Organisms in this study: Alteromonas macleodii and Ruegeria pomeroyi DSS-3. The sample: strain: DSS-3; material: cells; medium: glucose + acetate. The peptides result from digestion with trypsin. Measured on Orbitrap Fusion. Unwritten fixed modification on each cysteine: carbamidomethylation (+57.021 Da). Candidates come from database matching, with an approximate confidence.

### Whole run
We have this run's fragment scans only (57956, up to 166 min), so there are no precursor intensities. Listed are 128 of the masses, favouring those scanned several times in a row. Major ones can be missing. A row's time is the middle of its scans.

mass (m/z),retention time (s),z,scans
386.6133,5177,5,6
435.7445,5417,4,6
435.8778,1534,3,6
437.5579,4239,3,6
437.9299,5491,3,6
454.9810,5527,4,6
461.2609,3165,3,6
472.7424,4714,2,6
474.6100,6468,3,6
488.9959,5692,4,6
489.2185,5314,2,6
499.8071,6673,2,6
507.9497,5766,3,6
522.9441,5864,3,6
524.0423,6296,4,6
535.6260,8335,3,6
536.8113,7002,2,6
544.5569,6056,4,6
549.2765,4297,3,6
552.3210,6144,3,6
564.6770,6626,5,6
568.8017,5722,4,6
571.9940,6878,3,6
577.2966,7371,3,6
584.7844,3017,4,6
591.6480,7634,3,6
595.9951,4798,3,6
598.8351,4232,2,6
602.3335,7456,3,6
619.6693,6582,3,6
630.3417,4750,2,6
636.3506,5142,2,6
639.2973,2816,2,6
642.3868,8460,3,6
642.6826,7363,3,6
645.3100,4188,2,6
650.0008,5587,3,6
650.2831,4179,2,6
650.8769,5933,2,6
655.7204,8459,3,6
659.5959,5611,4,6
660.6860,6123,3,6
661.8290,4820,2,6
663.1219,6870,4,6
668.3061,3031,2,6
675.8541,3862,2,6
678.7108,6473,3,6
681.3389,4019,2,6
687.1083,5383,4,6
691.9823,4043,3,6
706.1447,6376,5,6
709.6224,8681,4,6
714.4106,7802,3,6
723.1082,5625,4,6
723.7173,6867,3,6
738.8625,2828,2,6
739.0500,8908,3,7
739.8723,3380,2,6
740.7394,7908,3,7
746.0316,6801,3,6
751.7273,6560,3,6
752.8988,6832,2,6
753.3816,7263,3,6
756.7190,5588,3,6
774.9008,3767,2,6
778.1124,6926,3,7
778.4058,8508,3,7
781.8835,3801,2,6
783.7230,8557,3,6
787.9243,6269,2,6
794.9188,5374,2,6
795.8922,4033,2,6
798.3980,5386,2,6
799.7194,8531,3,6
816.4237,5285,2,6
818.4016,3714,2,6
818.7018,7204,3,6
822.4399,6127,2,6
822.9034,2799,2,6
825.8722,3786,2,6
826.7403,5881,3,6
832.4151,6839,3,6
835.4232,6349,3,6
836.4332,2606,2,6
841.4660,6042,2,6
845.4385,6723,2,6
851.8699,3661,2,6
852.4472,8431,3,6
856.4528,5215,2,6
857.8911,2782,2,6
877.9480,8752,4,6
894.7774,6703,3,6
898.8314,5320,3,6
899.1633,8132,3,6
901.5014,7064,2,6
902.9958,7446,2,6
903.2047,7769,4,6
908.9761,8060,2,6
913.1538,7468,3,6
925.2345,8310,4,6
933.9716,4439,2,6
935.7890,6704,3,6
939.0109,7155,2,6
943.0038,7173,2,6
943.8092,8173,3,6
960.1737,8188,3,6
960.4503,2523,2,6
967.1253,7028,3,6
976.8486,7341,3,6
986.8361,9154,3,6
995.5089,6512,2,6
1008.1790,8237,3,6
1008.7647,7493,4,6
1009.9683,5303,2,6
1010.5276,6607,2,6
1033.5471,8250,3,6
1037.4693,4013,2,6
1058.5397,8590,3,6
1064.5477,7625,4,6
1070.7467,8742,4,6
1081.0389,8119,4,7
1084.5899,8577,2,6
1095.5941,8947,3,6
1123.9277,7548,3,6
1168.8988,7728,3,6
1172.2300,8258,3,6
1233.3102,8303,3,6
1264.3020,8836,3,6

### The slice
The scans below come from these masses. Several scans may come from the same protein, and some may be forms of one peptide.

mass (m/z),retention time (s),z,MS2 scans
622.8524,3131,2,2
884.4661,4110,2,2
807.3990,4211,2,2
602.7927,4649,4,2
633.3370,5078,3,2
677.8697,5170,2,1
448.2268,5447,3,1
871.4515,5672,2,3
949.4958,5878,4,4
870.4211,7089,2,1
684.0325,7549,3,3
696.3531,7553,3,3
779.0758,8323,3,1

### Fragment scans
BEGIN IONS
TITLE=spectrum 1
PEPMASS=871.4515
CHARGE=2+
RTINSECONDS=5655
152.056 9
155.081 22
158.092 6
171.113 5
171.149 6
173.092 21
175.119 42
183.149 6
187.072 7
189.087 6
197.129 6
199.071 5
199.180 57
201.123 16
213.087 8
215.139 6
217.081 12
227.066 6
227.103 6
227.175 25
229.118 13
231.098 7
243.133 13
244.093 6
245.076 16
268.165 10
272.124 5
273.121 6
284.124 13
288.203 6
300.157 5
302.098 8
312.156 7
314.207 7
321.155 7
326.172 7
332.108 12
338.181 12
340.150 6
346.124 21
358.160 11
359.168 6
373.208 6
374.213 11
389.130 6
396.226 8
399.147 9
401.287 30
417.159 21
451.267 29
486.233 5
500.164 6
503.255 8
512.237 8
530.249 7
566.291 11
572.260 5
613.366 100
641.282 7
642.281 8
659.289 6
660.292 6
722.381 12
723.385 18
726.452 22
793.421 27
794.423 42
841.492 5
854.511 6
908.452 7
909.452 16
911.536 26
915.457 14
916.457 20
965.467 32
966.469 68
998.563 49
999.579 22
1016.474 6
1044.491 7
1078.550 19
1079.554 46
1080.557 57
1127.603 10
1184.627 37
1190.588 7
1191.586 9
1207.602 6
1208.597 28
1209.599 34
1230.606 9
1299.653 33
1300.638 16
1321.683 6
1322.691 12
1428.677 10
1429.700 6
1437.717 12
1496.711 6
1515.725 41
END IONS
Peptide call: LISEDGESGQIPDLIR (0.99)
Matched peaks: y1 175.119, y2 288.203, y3 401.287, y5 613.366, y6 726.452, y7 854.511, y8 911.536, y9 998.563, y10 1127.603, y11 1184.627, y12 1299.653, y14 1515.725, b2 227.175, b3 314.207, y1-NH3 158.092, a2 199.180, int(SGQ) 273.121, int(EDG) 302.098, int(IPD) 326.172, int(SED) 332.108, int(SEDG) 389.130, int(GQIP) 396.226

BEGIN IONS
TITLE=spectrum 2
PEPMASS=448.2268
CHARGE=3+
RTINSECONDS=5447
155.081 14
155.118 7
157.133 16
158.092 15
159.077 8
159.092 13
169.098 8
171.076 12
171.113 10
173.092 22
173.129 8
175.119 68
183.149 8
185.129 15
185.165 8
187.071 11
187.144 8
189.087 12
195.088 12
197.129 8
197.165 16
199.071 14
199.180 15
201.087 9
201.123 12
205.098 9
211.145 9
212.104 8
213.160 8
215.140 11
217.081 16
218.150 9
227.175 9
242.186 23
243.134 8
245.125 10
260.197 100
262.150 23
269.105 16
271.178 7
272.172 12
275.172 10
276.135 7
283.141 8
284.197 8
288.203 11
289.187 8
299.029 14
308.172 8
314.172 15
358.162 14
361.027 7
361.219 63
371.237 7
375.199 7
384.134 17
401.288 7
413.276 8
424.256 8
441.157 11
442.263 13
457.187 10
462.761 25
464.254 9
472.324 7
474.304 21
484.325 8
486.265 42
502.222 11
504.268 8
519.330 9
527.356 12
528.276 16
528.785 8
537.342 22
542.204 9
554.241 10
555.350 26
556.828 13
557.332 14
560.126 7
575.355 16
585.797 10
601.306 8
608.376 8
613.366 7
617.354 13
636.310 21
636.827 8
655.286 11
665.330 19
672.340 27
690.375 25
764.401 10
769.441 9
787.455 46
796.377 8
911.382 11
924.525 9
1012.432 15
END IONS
Peptide call: ATDMHGLLEDLK (0.99)
Matched peaks: y2 260.197, y4 504.268, y5 617.354, y7 787.455, y8 924.525, y8++ 462.761, y9++ 528.276, y10++ 585.797, y11++ 636.310, b2 173.092, y2-H2O 242.186, y4-H2O 486.265, y7-H2O 769.441, b2-H2O 155.081, int(GLL) 284.197, int(HGL) 308.172, int(LED) 358.162, int(DMH) 384.134, int(DMHG) 441.157
Probably mixed in: EALKLAESALKESMAAK (4+, m/z 448.25): b2 201.087, y2 218.150, y3 289.187, b3 314.172, b4 442.263, b5 555.350, y7 764.401

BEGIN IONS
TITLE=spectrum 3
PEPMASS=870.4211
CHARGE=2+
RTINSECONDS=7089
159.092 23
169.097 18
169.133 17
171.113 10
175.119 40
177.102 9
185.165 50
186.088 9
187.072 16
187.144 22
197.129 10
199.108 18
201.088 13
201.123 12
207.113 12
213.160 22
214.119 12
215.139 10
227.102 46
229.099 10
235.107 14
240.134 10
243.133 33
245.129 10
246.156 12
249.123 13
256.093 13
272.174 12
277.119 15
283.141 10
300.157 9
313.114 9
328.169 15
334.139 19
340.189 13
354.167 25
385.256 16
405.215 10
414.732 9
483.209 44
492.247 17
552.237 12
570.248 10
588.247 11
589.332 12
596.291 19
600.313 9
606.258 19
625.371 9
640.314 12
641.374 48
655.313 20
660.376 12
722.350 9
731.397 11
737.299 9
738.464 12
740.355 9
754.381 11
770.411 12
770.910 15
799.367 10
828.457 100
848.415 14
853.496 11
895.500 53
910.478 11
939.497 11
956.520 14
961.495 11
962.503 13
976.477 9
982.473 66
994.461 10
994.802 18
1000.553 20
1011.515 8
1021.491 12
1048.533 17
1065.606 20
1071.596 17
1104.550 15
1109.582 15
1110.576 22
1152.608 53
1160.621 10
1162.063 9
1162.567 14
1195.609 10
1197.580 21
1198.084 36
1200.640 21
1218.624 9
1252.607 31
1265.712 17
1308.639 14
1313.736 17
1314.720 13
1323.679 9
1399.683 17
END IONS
Peptide call: GSEGSGLGLPMVYDMVK (0.90)
Matched peaks: y4 492.247, y5 655.313, y6 754.381, y8 982.473, b3-H2O 256.093, b4-H2O 313.114, b7-H2O 570.248, b9-H2O 740.355
Probably mixed in: AAAGGFLSGLPGQLDLPR (2+, m/z 870.48): y1 175.119, b3 214.119, y2 272.174, y3 385.256, y8 895.500, y10 1065.606

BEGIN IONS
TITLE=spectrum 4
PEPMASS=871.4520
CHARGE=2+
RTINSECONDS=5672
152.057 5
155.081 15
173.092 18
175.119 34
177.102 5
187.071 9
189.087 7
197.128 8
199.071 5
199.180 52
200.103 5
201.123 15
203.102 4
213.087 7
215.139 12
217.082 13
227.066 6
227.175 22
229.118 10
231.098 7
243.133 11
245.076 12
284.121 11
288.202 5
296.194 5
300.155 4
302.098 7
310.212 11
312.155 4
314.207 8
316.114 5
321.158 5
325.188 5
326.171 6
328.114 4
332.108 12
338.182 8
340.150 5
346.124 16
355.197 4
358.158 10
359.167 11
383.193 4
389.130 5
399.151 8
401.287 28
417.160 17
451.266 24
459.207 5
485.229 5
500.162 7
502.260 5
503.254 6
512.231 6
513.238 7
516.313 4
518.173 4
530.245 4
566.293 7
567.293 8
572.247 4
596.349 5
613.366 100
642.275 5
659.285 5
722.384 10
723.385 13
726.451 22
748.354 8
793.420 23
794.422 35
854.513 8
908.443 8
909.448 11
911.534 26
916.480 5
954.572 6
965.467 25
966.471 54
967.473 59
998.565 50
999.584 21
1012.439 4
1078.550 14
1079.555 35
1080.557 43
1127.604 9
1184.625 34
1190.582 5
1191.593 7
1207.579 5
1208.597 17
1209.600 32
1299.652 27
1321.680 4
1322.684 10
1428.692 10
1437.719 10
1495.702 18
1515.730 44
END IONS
The same precursor as scan 1 and at about the same time. Shared peaks include scan 1's y6, y7, y8, y9, y10, y11, y12 and y14.
Peptide call: LISEDGESGQIPDLIR (0.99)
Matched peaks: y1 175.119, y2 288.202, y3 401.287, y4 516.313, y5 613.366, y6 726.451, y7 854.513, y8 911.534, y9 998.565, y10 1127.604, y11 1184.625, y12 1299.652, y13 1428.692, y14 1515.730, b2 227.175, b3 314.207, b3-H2O 296.194, a2 199.180, int(EDG) 302.098, int(IPD) 326.171, int(SED) 332.108, int(SEDG) 389.130

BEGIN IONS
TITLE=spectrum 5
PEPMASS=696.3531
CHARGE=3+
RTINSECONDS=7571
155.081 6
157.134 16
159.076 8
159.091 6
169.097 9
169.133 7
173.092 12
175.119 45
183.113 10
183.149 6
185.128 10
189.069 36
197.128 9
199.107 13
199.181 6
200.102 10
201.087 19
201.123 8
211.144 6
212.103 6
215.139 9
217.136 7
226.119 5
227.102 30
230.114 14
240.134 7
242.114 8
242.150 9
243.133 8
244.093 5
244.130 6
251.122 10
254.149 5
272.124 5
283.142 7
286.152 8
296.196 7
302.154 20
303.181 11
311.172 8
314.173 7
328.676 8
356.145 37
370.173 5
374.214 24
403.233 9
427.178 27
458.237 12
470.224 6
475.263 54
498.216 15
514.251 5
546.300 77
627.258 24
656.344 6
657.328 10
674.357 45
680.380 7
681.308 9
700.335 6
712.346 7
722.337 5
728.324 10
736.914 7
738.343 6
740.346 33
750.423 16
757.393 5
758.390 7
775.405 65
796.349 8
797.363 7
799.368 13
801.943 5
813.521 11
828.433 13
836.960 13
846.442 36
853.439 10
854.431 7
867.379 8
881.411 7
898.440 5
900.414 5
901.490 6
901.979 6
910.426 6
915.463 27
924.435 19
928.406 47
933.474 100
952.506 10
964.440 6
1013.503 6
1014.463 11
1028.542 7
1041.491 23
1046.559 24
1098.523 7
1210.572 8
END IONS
Peptide call: MGLPEEAAELISATQATAQR (0.99)
Matched peaks: y1 175.119, y2 303.181, y3 374.214, y4 475.263, y5 546.300, y6 674.357, y7 775.405, y8 846.442, y9 933.474, y10 1046.559, b2 189.069, b3 302.154, b7 728.324, b8 799.368, b9 928.406, b10 1041.491, y2-NH3 286.152, y4-NH3 458.237, y6-H2O 656.344, y6-NH3 657.328, y6-H2O++ 328.676, y7-H2O 757.393, y8-H2O 828.433, y9-H2O 915.463, y10-H2O 1028.542, a7 700.335, a9 900.414, a10 1013.503, int(AT-H2O) 155.081, int(SA) 159.076, int(AT) 173.092, int(IS-H2O) 183.113, int(LP-CO) 183.149, int(PE-CO) 199.107, int(QA) 200.102, int(EA) 201.087, int(IS) 201.123, int(LP) 211.144, int(TQ-H2O) 212.103, int(EL-CO) 215.139, int(ATA-H2O) 226.119, int(PE) 227.102, int(TQ) 230.114, int(EL) 243.133, int(ATA) 244.130, int(EAA) 272.124, int(AEL) 314.173, int(PEE) 356.145, int(PEEAA) 498.216, int(PEEAAE) 627.258

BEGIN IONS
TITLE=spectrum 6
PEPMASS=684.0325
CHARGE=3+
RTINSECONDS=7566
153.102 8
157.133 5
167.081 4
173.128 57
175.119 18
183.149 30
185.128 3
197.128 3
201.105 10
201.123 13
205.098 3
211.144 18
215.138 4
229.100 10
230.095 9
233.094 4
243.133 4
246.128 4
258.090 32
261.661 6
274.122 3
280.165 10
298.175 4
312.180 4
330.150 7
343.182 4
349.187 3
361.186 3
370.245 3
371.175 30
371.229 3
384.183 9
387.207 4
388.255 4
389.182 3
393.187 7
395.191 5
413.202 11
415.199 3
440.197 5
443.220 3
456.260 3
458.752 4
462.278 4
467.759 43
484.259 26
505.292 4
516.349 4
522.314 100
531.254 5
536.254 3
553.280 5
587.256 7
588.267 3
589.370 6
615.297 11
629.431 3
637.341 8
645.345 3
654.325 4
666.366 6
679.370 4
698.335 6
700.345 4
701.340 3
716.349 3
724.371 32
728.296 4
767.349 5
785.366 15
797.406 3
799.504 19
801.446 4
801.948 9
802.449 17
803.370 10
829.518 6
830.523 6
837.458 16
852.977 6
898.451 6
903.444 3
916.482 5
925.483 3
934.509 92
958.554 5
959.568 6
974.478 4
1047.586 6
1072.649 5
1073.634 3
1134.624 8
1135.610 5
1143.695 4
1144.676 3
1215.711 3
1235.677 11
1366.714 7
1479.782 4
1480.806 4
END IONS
Peptide call: SLPCILMTSLPLSDPLHR (0.99)
Matched peaks: y1 175.119, y2 312.180, y4 522.314, y4++ 261.661, y5 637.341, y6 724.371, y7 837.458, y8 934.509, y8++ 467.759, y9 1047.586, y10 1134.624, y11 1235.677, y12 1366.714, y16++ 925.483, b2 201.123, b3 298.175, y4-NH3 505.292, y8-H2O++ 458.752, b3-H2O 280.165, b4-H2O 440.197, b5-H2O 553.280, b6-H2O 666.366, b7-H2O 797.406, b8-H2O 898.451, a2 173.128, int(LP-CO) 183.149, int(MT-CO) 205.098, int(LP) 211.144, int(PC-CO) 230.095, int(MT) 233.094, int(CI-CO) 246.128, int(PC) 258.090, int(CI) 274.122, int(LPC) 371.175, int(CIL) 387.207, int(PLSD) 413.202, int(LPCI) 484.259, int(PCILM) 615.297, int(PCILMT) 716.349

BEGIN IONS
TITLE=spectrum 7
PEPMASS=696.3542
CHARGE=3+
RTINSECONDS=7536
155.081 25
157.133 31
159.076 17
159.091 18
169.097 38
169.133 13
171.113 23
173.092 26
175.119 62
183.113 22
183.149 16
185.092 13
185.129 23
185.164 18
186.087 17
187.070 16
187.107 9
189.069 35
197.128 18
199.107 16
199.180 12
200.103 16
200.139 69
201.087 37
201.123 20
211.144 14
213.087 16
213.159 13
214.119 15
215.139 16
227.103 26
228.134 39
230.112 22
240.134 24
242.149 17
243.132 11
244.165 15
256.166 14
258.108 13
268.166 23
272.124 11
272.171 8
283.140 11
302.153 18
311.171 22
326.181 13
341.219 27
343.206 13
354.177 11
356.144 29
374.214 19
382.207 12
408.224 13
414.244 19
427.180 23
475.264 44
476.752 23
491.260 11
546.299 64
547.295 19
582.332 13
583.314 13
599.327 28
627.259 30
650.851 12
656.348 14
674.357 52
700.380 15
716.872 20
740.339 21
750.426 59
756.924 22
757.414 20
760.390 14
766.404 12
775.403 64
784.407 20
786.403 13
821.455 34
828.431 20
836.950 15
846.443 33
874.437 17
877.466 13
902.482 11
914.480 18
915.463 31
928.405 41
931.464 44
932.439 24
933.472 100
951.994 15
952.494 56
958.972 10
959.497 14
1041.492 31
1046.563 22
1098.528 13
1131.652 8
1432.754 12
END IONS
Same precursor as scan 5. The peaks in common include scan 5's y3, y4, y5, y6, y7, y8, y9 and y10.
Peptide call: MGLPEEAAELISATQATAQR (0.99)
Matched peaks: y1 175.119, y3 374.214, y4 475.264, y5 546.299, y6 674.357, y7 775.403, y8 846.443, y9 933.472, y10 1046.563, b2 189.069, b3 302.153, b9 928.405, b10 1041.492, y6-H2O 656.348, y8-H2O 828.431, y9-H2O 915.463, int(GLP) 268.166, int(EAA) 272.124, int(PEE) 356.144, int(PEEA) 427.180, int(PEEAAE) 627.259

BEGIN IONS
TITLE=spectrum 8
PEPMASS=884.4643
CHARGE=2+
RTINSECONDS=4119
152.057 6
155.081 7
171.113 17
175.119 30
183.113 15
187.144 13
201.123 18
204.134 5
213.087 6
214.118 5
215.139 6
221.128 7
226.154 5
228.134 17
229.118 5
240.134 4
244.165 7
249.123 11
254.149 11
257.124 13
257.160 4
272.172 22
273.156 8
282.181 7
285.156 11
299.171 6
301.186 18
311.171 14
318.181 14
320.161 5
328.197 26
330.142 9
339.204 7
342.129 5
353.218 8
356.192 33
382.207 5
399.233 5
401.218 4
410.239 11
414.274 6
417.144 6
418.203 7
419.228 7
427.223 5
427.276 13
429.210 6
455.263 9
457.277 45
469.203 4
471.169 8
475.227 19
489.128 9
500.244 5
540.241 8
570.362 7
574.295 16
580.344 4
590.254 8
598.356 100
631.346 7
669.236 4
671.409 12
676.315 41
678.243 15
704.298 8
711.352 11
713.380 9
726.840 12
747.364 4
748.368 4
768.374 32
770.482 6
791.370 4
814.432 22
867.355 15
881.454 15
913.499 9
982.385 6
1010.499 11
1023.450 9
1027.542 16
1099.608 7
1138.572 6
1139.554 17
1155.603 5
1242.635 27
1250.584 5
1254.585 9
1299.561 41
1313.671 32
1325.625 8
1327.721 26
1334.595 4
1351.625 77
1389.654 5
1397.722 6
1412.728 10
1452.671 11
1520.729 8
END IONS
Peptide call: AGVGAVASQNVTDPSLGPK (0.99)
Matched peaks: y2 244.165, y3 301.186, y4 414.274, y6 598.356, y7 713.380, y8 814.432, y9 913.499, y10 1027.542, y11 1155.603, y12 1242.635, y13 1313.671, y14 1412.728, b3 228.134, b4 285.156, b5 356.192, b6 455.263, y2-H2O 226.154, y6-H2O 580.344, y11-NH3 1138.572, a4 257.160, a5 328.197, int(GVG) 214.118, int(GAVA) 299.171, int(SQN) 330.142, int(SQNV) 429.210
Probably mixed in: VAFTPDEEIGHGVNER (2+, m/z 885.43): b2 171.113, y1 175.119, b3 318.181, y3 418.203, b4 419.228, y5 574.295, y6 711.352, y7 768.374, y8 881.454, y9 1010.499, y12 1351.625, y13 1452.671

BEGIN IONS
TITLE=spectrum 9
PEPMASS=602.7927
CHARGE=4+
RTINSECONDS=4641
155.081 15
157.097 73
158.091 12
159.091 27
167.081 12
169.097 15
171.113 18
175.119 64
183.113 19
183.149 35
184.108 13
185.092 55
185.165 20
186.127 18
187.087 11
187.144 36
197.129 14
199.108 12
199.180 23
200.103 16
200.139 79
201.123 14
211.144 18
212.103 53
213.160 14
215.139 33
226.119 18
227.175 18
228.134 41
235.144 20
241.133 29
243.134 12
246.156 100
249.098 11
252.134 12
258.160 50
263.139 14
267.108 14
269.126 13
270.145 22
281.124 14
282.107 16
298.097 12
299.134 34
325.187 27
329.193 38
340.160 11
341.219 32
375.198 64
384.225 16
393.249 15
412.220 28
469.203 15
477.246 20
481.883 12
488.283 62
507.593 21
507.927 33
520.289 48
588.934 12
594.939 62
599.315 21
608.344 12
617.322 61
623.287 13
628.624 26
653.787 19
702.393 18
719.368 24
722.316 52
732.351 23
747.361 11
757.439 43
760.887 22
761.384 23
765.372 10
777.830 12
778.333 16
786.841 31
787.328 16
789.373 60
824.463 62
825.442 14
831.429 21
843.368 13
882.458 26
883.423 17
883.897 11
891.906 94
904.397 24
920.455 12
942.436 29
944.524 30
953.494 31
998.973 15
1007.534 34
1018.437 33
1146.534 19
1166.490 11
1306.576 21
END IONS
Peptide call: SPNLLTPIEHCKNDGDELEAR (0.99)
Matched peaks: y1 175.119, y2 246.156, y3 375.198, y4 488.283, y5 617.322, y6 732.351, y7 789.373, y8 904.397, y9 1018.437, y10 1146.534, y11 1306.576, y11++ 653.787, y12++ 722.316, y12+++ 481.883, y13++ 786.841, y15++ 891.906, y15+++ 594.939, y16++ 942.436, y16+++ 628.624, y17++ 998.973, b2 185.092, b3 299.134, b4 412.220, y1-NH3 158.091, y5-H2O 599.315, y13-H2O++ 777.830, y13-NH3++ 778.333, b2-H2O 167.081, b3-H2O 281.124, b3-NH3 282.107, b6-H2O 608.344, a2 157.097, a4 384.225, int(TP-CO) 171.113, int(PI-CO) 183.149, int(PN-CO) 184.108, int(LT-CO) 187.144, int(LT-H2O) 197.129, int(TP) 199.108, int(LL-CO) 199.180, int(NL-CO) 200.139, int(PI) 211.144, int(PN) 212.103, int(LT) 215.139, int(LL) 227.175, int(NL) 228.134, int(IE) 243.134, int(EH-H2O) 249.098, int(EH) 267.108, int(HC) 298.097, int(PNL) 325.187, int(NLL) 341.219, int(PIEH) 477.246, int(PIEHCK) 765.372

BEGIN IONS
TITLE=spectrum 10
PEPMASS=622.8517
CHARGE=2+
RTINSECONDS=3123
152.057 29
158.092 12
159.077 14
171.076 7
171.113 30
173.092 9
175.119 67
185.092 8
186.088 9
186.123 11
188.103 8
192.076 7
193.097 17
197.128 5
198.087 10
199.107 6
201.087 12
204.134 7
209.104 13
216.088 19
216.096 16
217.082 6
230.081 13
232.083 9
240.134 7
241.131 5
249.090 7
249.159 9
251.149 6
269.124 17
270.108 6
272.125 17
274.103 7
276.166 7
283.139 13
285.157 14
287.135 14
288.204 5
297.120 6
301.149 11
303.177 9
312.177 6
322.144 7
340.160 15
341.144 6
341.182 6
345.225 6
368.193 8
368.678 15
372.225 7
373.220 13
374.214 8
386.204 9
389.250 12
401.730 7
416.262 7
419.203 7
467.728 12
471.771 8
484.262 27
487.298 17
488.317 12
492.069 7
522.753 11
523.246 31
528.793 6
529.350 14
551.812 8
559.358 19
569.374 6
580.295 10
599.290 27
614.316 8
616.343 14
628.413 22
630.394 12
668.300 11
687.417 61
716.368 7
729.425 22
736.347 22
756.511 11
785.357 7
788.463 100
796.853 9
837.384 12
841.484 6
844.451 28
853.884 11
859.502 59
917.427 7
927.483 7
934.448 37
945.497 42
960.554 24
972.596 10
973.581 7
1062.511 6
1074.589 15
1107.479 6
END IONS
Peptide call: VANTATGAAVTLR (0.99)
Matched peaks: y1 175.119, y2 288.204, y3 389.250, y4 488.317, y5 559.358, y6 630.394, y7 687.417, y8 788.463, y9 859.502, y10 960.554, y11 1074.589, b2 171.113, b3 285.157, b4 386.204, y1-NH3 158.092, y3-NH3 372.225, y9-H2O 841.484, y10-H2O++ 471.771, y11-H2O++ 528.793, b4-H2O 368.193, int(ANT-H2O) 269.124, int(ANT) 287.135, int(ATGA) 301.149
Probably mixed in: TGYM(ox)TTIHAYTGDQPTHDTAHR (4+, m/z 623.28): b2 159.077, y2 312.177, y4 484.262, y5 599.290, y6 736.347, y8 934.448, y9 1062.511

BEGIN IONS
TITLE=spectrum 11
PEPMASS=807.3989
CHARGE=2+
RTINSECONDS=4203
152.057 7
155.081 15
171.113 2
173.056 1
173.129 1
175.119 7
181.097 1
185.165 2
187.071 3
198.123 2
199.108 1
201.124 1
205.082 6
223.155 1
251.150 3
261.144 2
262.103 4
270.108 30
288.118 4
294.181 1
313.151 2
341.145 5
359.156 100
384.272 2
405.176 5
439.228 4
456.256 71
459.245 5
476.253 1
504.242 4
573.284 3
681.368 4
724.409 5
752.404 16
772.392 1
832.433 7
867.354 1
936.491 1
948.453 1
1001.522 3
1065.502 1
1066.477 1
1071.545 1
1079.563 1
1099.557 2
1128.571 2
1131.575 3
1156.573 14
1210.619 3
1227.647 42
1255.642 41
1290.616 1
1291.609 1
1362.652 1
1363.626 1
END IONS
Peptide call: RALDPGAAPSYGVPGDA (0.99)
Matched peaks: y2 205.082, y3 262.103, y4 359.156, b4 456.256, b7 681.368, b8 752.404, b10 936.491, b11 1099.557, b12 1156.573, b13 1255.642, y2-H2O 187.071, y4-H2O 341.145, b4-NH3 439.228, b9-NH3 832.433, a8 724.409, a12 1128.571, a13 1227.647, int(PG) 155.081, int(GD) 173.056, int(DPG) 270.108, int(PSYG) 405.176, int(PSYGV) 504.242

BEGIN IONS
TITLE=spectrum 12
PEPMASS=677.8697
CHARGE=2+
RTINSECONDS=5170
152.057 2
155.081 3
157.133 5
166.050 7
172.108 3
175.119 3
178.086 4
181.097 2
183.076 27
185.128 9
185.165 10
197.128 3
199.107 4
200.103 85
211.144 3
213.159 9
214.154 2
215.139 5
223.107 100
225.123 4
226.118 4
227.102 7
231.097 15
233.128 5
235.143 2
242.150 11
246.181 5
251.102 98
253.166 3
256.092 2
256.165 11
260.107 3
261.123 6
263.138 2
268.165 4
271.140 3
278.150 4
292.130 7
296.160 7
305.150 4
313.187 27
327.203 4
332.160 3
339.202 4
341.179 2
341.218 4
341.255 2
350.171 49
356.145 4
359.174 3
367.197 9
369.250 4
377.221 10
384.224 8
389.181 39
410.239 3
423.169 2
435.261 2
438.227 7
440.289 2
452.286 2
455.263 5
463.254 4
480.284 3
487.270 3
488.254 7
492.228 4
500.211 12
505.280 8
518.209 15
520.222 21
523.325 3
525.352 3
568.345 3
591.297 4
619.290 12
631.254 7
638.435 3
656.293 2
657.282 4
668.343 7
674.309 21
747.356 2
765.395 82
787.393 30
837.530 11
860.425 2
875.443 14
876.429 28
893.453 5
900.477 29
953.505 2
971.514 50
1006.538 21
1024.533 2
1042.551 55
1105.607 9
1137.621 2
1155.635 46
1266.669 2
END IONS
Peptide call: AQLAALLRPEEGS (0.99)
Matched peaks: y5 518.209, y6 674.309, y7 787.393, y8 900.477, y9 971.514, y10 1042.551, y11 1155.635, b2 200.103, b3 313.187, b4 384.224, b5 455.263, b6 568.345, b8 837.530, y6-H2O 656.293, y6-NH3 657.282, y9-H2O 953.505, y10-H2O 1024.533, y11-H2O 1137.621, y12-NH3 1266.669, b2-NH3 183.076, b3-NH3 296.160, b4-NH3 367.197, a2 172.108, int(LAA) 256.165, int(PEE) 356.145, int(LAAL) 369.250
Probably mixed in: SYVLQPYQMVK (2+, m/z 678.35): y2 246.181, b2 251.102, b3 350.171, y3 377.221, b4 463.254, y4 505.280, y5 668.343, y6 765.395, y7 893.453, y8 1006.538, y9 1105.607

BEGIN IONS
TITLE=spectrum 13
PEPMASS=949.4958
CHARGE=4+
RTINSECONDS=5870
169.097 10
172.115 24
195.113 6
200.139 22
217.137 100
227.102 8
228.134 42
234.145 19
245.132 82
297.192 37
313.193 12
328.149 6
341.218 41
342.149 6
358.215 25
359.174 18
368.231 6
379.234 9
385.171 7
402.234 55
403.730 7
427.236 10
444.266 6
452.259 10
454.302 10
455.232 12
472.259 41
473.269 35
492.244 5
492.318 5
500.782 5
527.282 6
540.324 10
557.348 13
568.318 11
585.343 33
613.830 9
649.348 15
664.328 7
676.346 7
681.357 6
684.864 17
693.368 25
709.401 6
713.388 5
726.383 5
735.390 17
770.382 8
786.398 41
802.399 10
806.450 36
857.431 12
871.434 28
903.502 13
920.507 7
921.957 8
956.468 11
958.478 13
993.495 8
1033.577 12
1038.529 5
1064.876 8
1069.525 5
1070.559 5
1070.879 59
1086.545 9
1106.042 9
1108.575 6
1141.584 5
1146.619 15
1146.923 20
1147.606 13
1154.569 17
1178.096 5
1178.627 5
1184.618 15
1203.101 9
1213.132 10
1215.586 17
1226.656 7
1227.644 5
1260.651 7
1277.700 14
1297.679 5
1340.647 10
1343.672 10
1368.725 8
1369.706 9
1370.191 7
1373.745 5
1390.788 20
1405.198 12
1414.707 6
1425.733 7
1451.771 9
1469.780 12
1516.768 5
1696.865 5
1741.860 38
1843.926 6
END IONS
Peptide call: VAGIAGATIMGDGKVALIIDADSIATTYTSSQIEELLS (0.60)
Matched peaks: y26++ 1369.706, b3 228.134, b4 341.218, b7 540.324, b23++ 1070.559, b26++ 1213.132, a3 200.139

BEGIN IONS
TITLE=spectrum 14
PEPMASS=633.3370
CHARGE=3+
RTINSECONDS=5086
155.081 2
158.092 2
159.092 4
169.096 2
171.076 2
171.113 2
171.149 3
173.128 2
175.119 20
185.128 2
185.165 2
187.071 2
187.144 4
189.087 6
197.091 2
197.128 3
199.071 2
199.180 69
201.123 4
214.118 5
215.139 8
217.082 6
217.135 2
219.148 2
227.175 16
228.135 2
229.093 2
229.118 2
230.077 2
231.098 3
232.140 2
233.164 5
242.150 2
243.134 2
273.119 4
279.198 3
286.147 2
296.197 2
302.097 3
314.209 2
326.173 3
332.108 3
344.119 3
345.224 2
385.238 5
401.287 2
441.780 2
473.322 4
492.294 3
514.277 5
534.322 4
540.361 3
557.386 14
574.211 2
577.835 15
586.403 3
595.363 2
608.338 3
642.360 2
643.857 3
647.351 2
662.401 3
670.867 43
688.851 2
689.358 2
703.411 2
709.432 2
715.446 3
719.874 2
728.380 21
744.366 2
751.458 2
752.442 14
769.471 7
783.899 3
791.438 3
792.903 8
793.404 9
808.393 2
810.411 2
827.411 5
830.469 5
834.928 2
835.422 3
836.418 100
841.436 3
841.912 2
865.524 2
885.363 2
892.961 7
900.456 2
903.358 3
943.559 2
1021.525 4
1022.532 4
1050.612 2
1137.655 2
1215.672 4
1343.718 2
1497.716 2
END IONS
Relative to scan 4, this peptide measures about 156.10 Da heavier. The peaks in common include scan 4's b2, b3 and y1. Moved by the same mass: that scan's y3 to 557.386 (y4 here), y5 to 769.471 (y6 here).
Peptide call: LISEDGESGQIPDLIRR (0.99)
Matched peaks: y1 175.119, y4 557.386, y4++ 279.198, y6 769.471, y6++ 385.238, y7++ 441.780, y9++ 534.322, y10++ 577.835, y11++ 642.360, y12++ 670.867, y13++ 728.380, y14++ 792.903, y15++ 836.418, y16++ 892.961, b2 227.175, b3 314.209, y1-NH3 158.092, y4-NH3 540.361, y6-H2O 751.458, y6-NH3 752.442, y7-NH3 865.524, y9-NH3 1050.612, y13-NH3++ 719.874, y14-H2O++ 783.899, y15-H2O++ 827.411, b3-H2O 296.197, a2 199.180, int(IS-CO) 173.128, int(GE) 187.071, int(SE-CO) 189.087, int(SE-H2O) 199.071, int(IS) 201.123, int(SE) 217.082, int(DL) 229.118, int(QI) 242.150, int(SGQ) 273.119, int(EDG) 302.097, int(IPD) 326.173, int(SED) 332.108, y14++ M+1 793.404
Probably mixed in: VNNDLGAGGGTLDEIGRLK (3+, m/z 633.67): b2 214.118, y4 473.322, y5 586.403, y6 715.446, y7 830.469, y8 943.559, y12 1215.672

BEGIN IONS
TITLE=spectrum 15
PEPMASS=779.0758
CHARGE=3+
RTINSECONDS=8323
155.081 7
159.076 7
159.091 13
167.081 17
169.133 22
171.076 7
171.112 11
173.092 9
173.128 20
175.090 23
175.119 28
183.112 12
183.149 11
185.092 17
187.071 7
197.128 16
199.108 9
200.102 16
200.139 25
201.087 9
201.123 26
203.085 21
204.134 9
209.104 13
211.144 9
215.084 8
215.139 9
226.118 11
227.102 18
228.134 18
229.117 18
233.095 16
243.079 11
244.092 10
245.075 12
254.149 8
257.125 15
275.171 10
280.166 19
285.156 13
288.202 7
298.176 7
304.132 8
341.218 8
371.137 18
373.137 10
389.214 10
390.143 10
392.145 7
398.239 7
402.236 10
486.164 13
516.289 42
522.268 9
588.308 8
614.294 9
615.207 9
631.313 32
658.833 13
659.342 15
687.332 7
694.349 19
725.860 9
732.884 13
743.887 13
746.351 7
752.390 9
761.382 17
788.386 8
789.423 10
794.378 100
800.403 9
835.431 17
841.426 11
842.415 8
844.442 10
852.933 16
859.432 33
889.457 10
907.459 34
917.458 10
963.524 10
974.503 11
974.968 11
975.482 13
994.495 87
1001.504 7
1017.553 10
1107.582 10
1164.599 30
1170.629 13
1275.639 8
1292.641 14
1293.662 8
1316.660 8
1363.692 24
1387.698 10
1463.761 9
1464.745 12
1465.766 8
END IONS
Peptide call: AMTSAGLNLIAQGLSIYDNNLR (0.99)
Matched peaks: y1 175.119, y2 288.202, y4 516.289, y5 631.313, y6 794.378, y7 907.459, y8 994.495, y9 1107.582, y10 1164.599, y12 1363.692, b2 203.085, b3 304.132, b8 746.351, b9 859.432, y7-H2O 889.457, y11-NH3 1275.639, b7-H2O 614.294, b9-H2O 841.426, a2 175.090, int(AQG) 257.125, int(GLN) 285.156, int(LNL) 341.218, int(GLNL) 398.239
Probably mixed in: EMQDEFAVASQNKAEAAQNAGK (3+, m/z 779.70): y2 204.134, y3 275.171, y4 389.214, y6 588.308, y7 659.342, y8 788.386, y13 1316.660, y14 1387.698

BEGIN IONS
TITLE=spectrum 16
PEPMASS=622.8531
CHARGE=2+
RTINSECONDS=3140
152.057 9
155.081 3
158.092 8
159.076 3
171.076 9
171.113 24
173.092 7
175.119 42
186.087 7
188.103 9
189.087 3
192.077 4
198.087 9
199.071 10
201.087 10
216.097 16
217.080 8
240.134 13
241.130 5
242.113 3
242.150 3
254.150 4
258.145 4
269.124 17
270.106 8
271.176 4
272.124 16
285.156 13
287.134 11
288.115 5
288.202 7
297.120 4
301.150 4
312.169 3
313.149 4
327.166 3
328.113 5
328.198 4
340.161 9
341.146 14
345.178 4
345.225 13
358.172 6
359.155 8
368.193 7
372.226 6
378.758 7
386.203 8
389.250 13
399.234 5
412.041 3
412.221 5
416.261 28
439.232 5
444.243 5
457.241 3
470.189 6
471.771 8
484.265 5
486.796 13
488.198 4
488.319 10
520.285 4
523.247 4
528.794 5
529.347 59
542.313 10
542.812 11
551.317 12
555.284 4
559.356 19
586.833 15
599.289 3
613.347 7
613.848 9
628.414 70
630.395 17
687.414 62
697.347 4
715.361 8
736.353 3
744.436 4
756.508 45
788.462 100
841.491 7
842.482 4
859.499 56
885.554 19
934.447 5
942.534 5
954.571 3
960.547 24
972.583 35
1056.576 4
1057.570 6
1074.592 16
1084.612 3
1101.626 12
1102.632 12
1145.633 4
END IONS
The same precursor as scan 10 and at about the same time. Recurring here: that scan's y4, y5, y6, y7, y8, y9, y10 and y11.
Peptide call: VANTATGAAVTLR (0.99)
Matched peaks: y1 175.119, y2 288.202, y3 389.250, y4 488.319, y5 559.356, y6 630.395, y7 687.414, y8 788.462, y9 859.499, y10 960.547, y11 1074.592, y12 1145.633, b2 171.113, b3 285.156, b4 386.203, b5 457.241, y1-NH3 158.092, y2-NH3 271.176, y3-NH3 372.226, y9-H2O 841.491, y10-H2O 942.534, y10-H2O++ 471.771, y11-H2O 1056.576, y11-NH3 1057.570, y11-H2O++ 528.794, b4-H2O 368.193, b5-H2O 439.232, precursor-H2O++ 613.848, int(TA-H2O) 155.081, int(TG) 159.076, int(TA) 173.092, int(AN) 186.087, int(NT-CO) 188.103, int(NT-H2O) 198.087, int(NT) 216.097, int(AAV) 242.150, int(ANT-H2O) 269.124, int(ANT) 287.134, int(ATGA) 301.150, int(ANTA) 358.172
Probably mixed in: AAESEKVIAGIR (2+, m/z 622.35): b3 272.124, y3 345.225, b4 359.155, y4 416.261, b5 488.198, y5 529.347, y6 628.414, b7 715.361, y7 756.508, y8 885.554, y9 972.583, y10 1101.626

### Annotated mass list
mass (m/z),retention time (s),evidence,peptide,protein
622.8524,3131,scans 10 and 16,VANTATGAAVTLR,histidine kinase (Q5LNB5)
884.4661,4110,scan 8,AGVGAVASQNVTDPSLGPK,Major pilin protein fimA (Q5LM84)
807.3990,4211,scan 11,RALDPGAAPSYGVPGDA,Major pilin protein fimA (Q5LM84)
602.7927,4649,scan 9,SPNLLTPIEHCKNDGDELEAR,"GDSL-like lipase/acylhydrolase, putative (Q5LNA9)"
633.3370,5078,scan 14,LISEDGESGQIPDLIRR,"GDSL-like lipase/acylhydrolase, putative (Q5LNA9)"
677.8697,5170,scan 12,AQLAALLRPEEGS,histidine kinase (Q5LNB5)
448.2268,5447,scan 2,ATDMHGLLEDLK,histidine kinase (Q5LNB5)
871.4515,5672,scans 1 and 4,LISEDGESGQIPDLIR,"GDSL-like lipase/acylhydrolase, putative (Q5LNA9)"
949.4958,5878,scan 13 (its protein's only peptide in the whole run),VAGIAGATIMGDGKVALIIDADSIATTYTSSQIEELLS (uncertain),"Chemotaxis protein CheA (A0A6T9XUL1), if the peptide is right (rests on one peptide)"
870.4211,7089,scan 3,GSEGSGLGLPMVYDMVK,histidine kinase (Q5LNB5)
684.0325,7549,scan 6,SLPCILMTSLPLSDPLHR,histidine kinase (Q5LNB5)
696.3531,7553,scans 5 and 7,MGLPEEAAELISATQATAQR,histidine kinase (Q5LNB5)
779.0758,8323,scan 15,AMTSAGLNLIAQGLSIYDNNLR,histidine kinase (Q5LNB5)

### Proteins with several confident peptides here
- Scans 1, 4, 9 and 14: 3 peptides of GDSL-like lipase/acylhydrolase, putative (SPO3303, Q5LNA9). These scans cover residues 121-137 and 153-173 of its 231 residues.
- Scans 2, 3, 5, 6, 7, 10, 12, 15 and 16: 7 peptides of histidine kinase (SPO3297, Q5LNB5). These scans cover residues 10-31, 326-345, 366-377, 469-485, 493-505, 587-604 and 620-632 of its 632 residues.
- Scans 8 and 11: 2 peptides of Major pilin protein fimA (SPO3679, Q5LM84). These scans cover residues 35-53 and 208-224 of its 224 residues.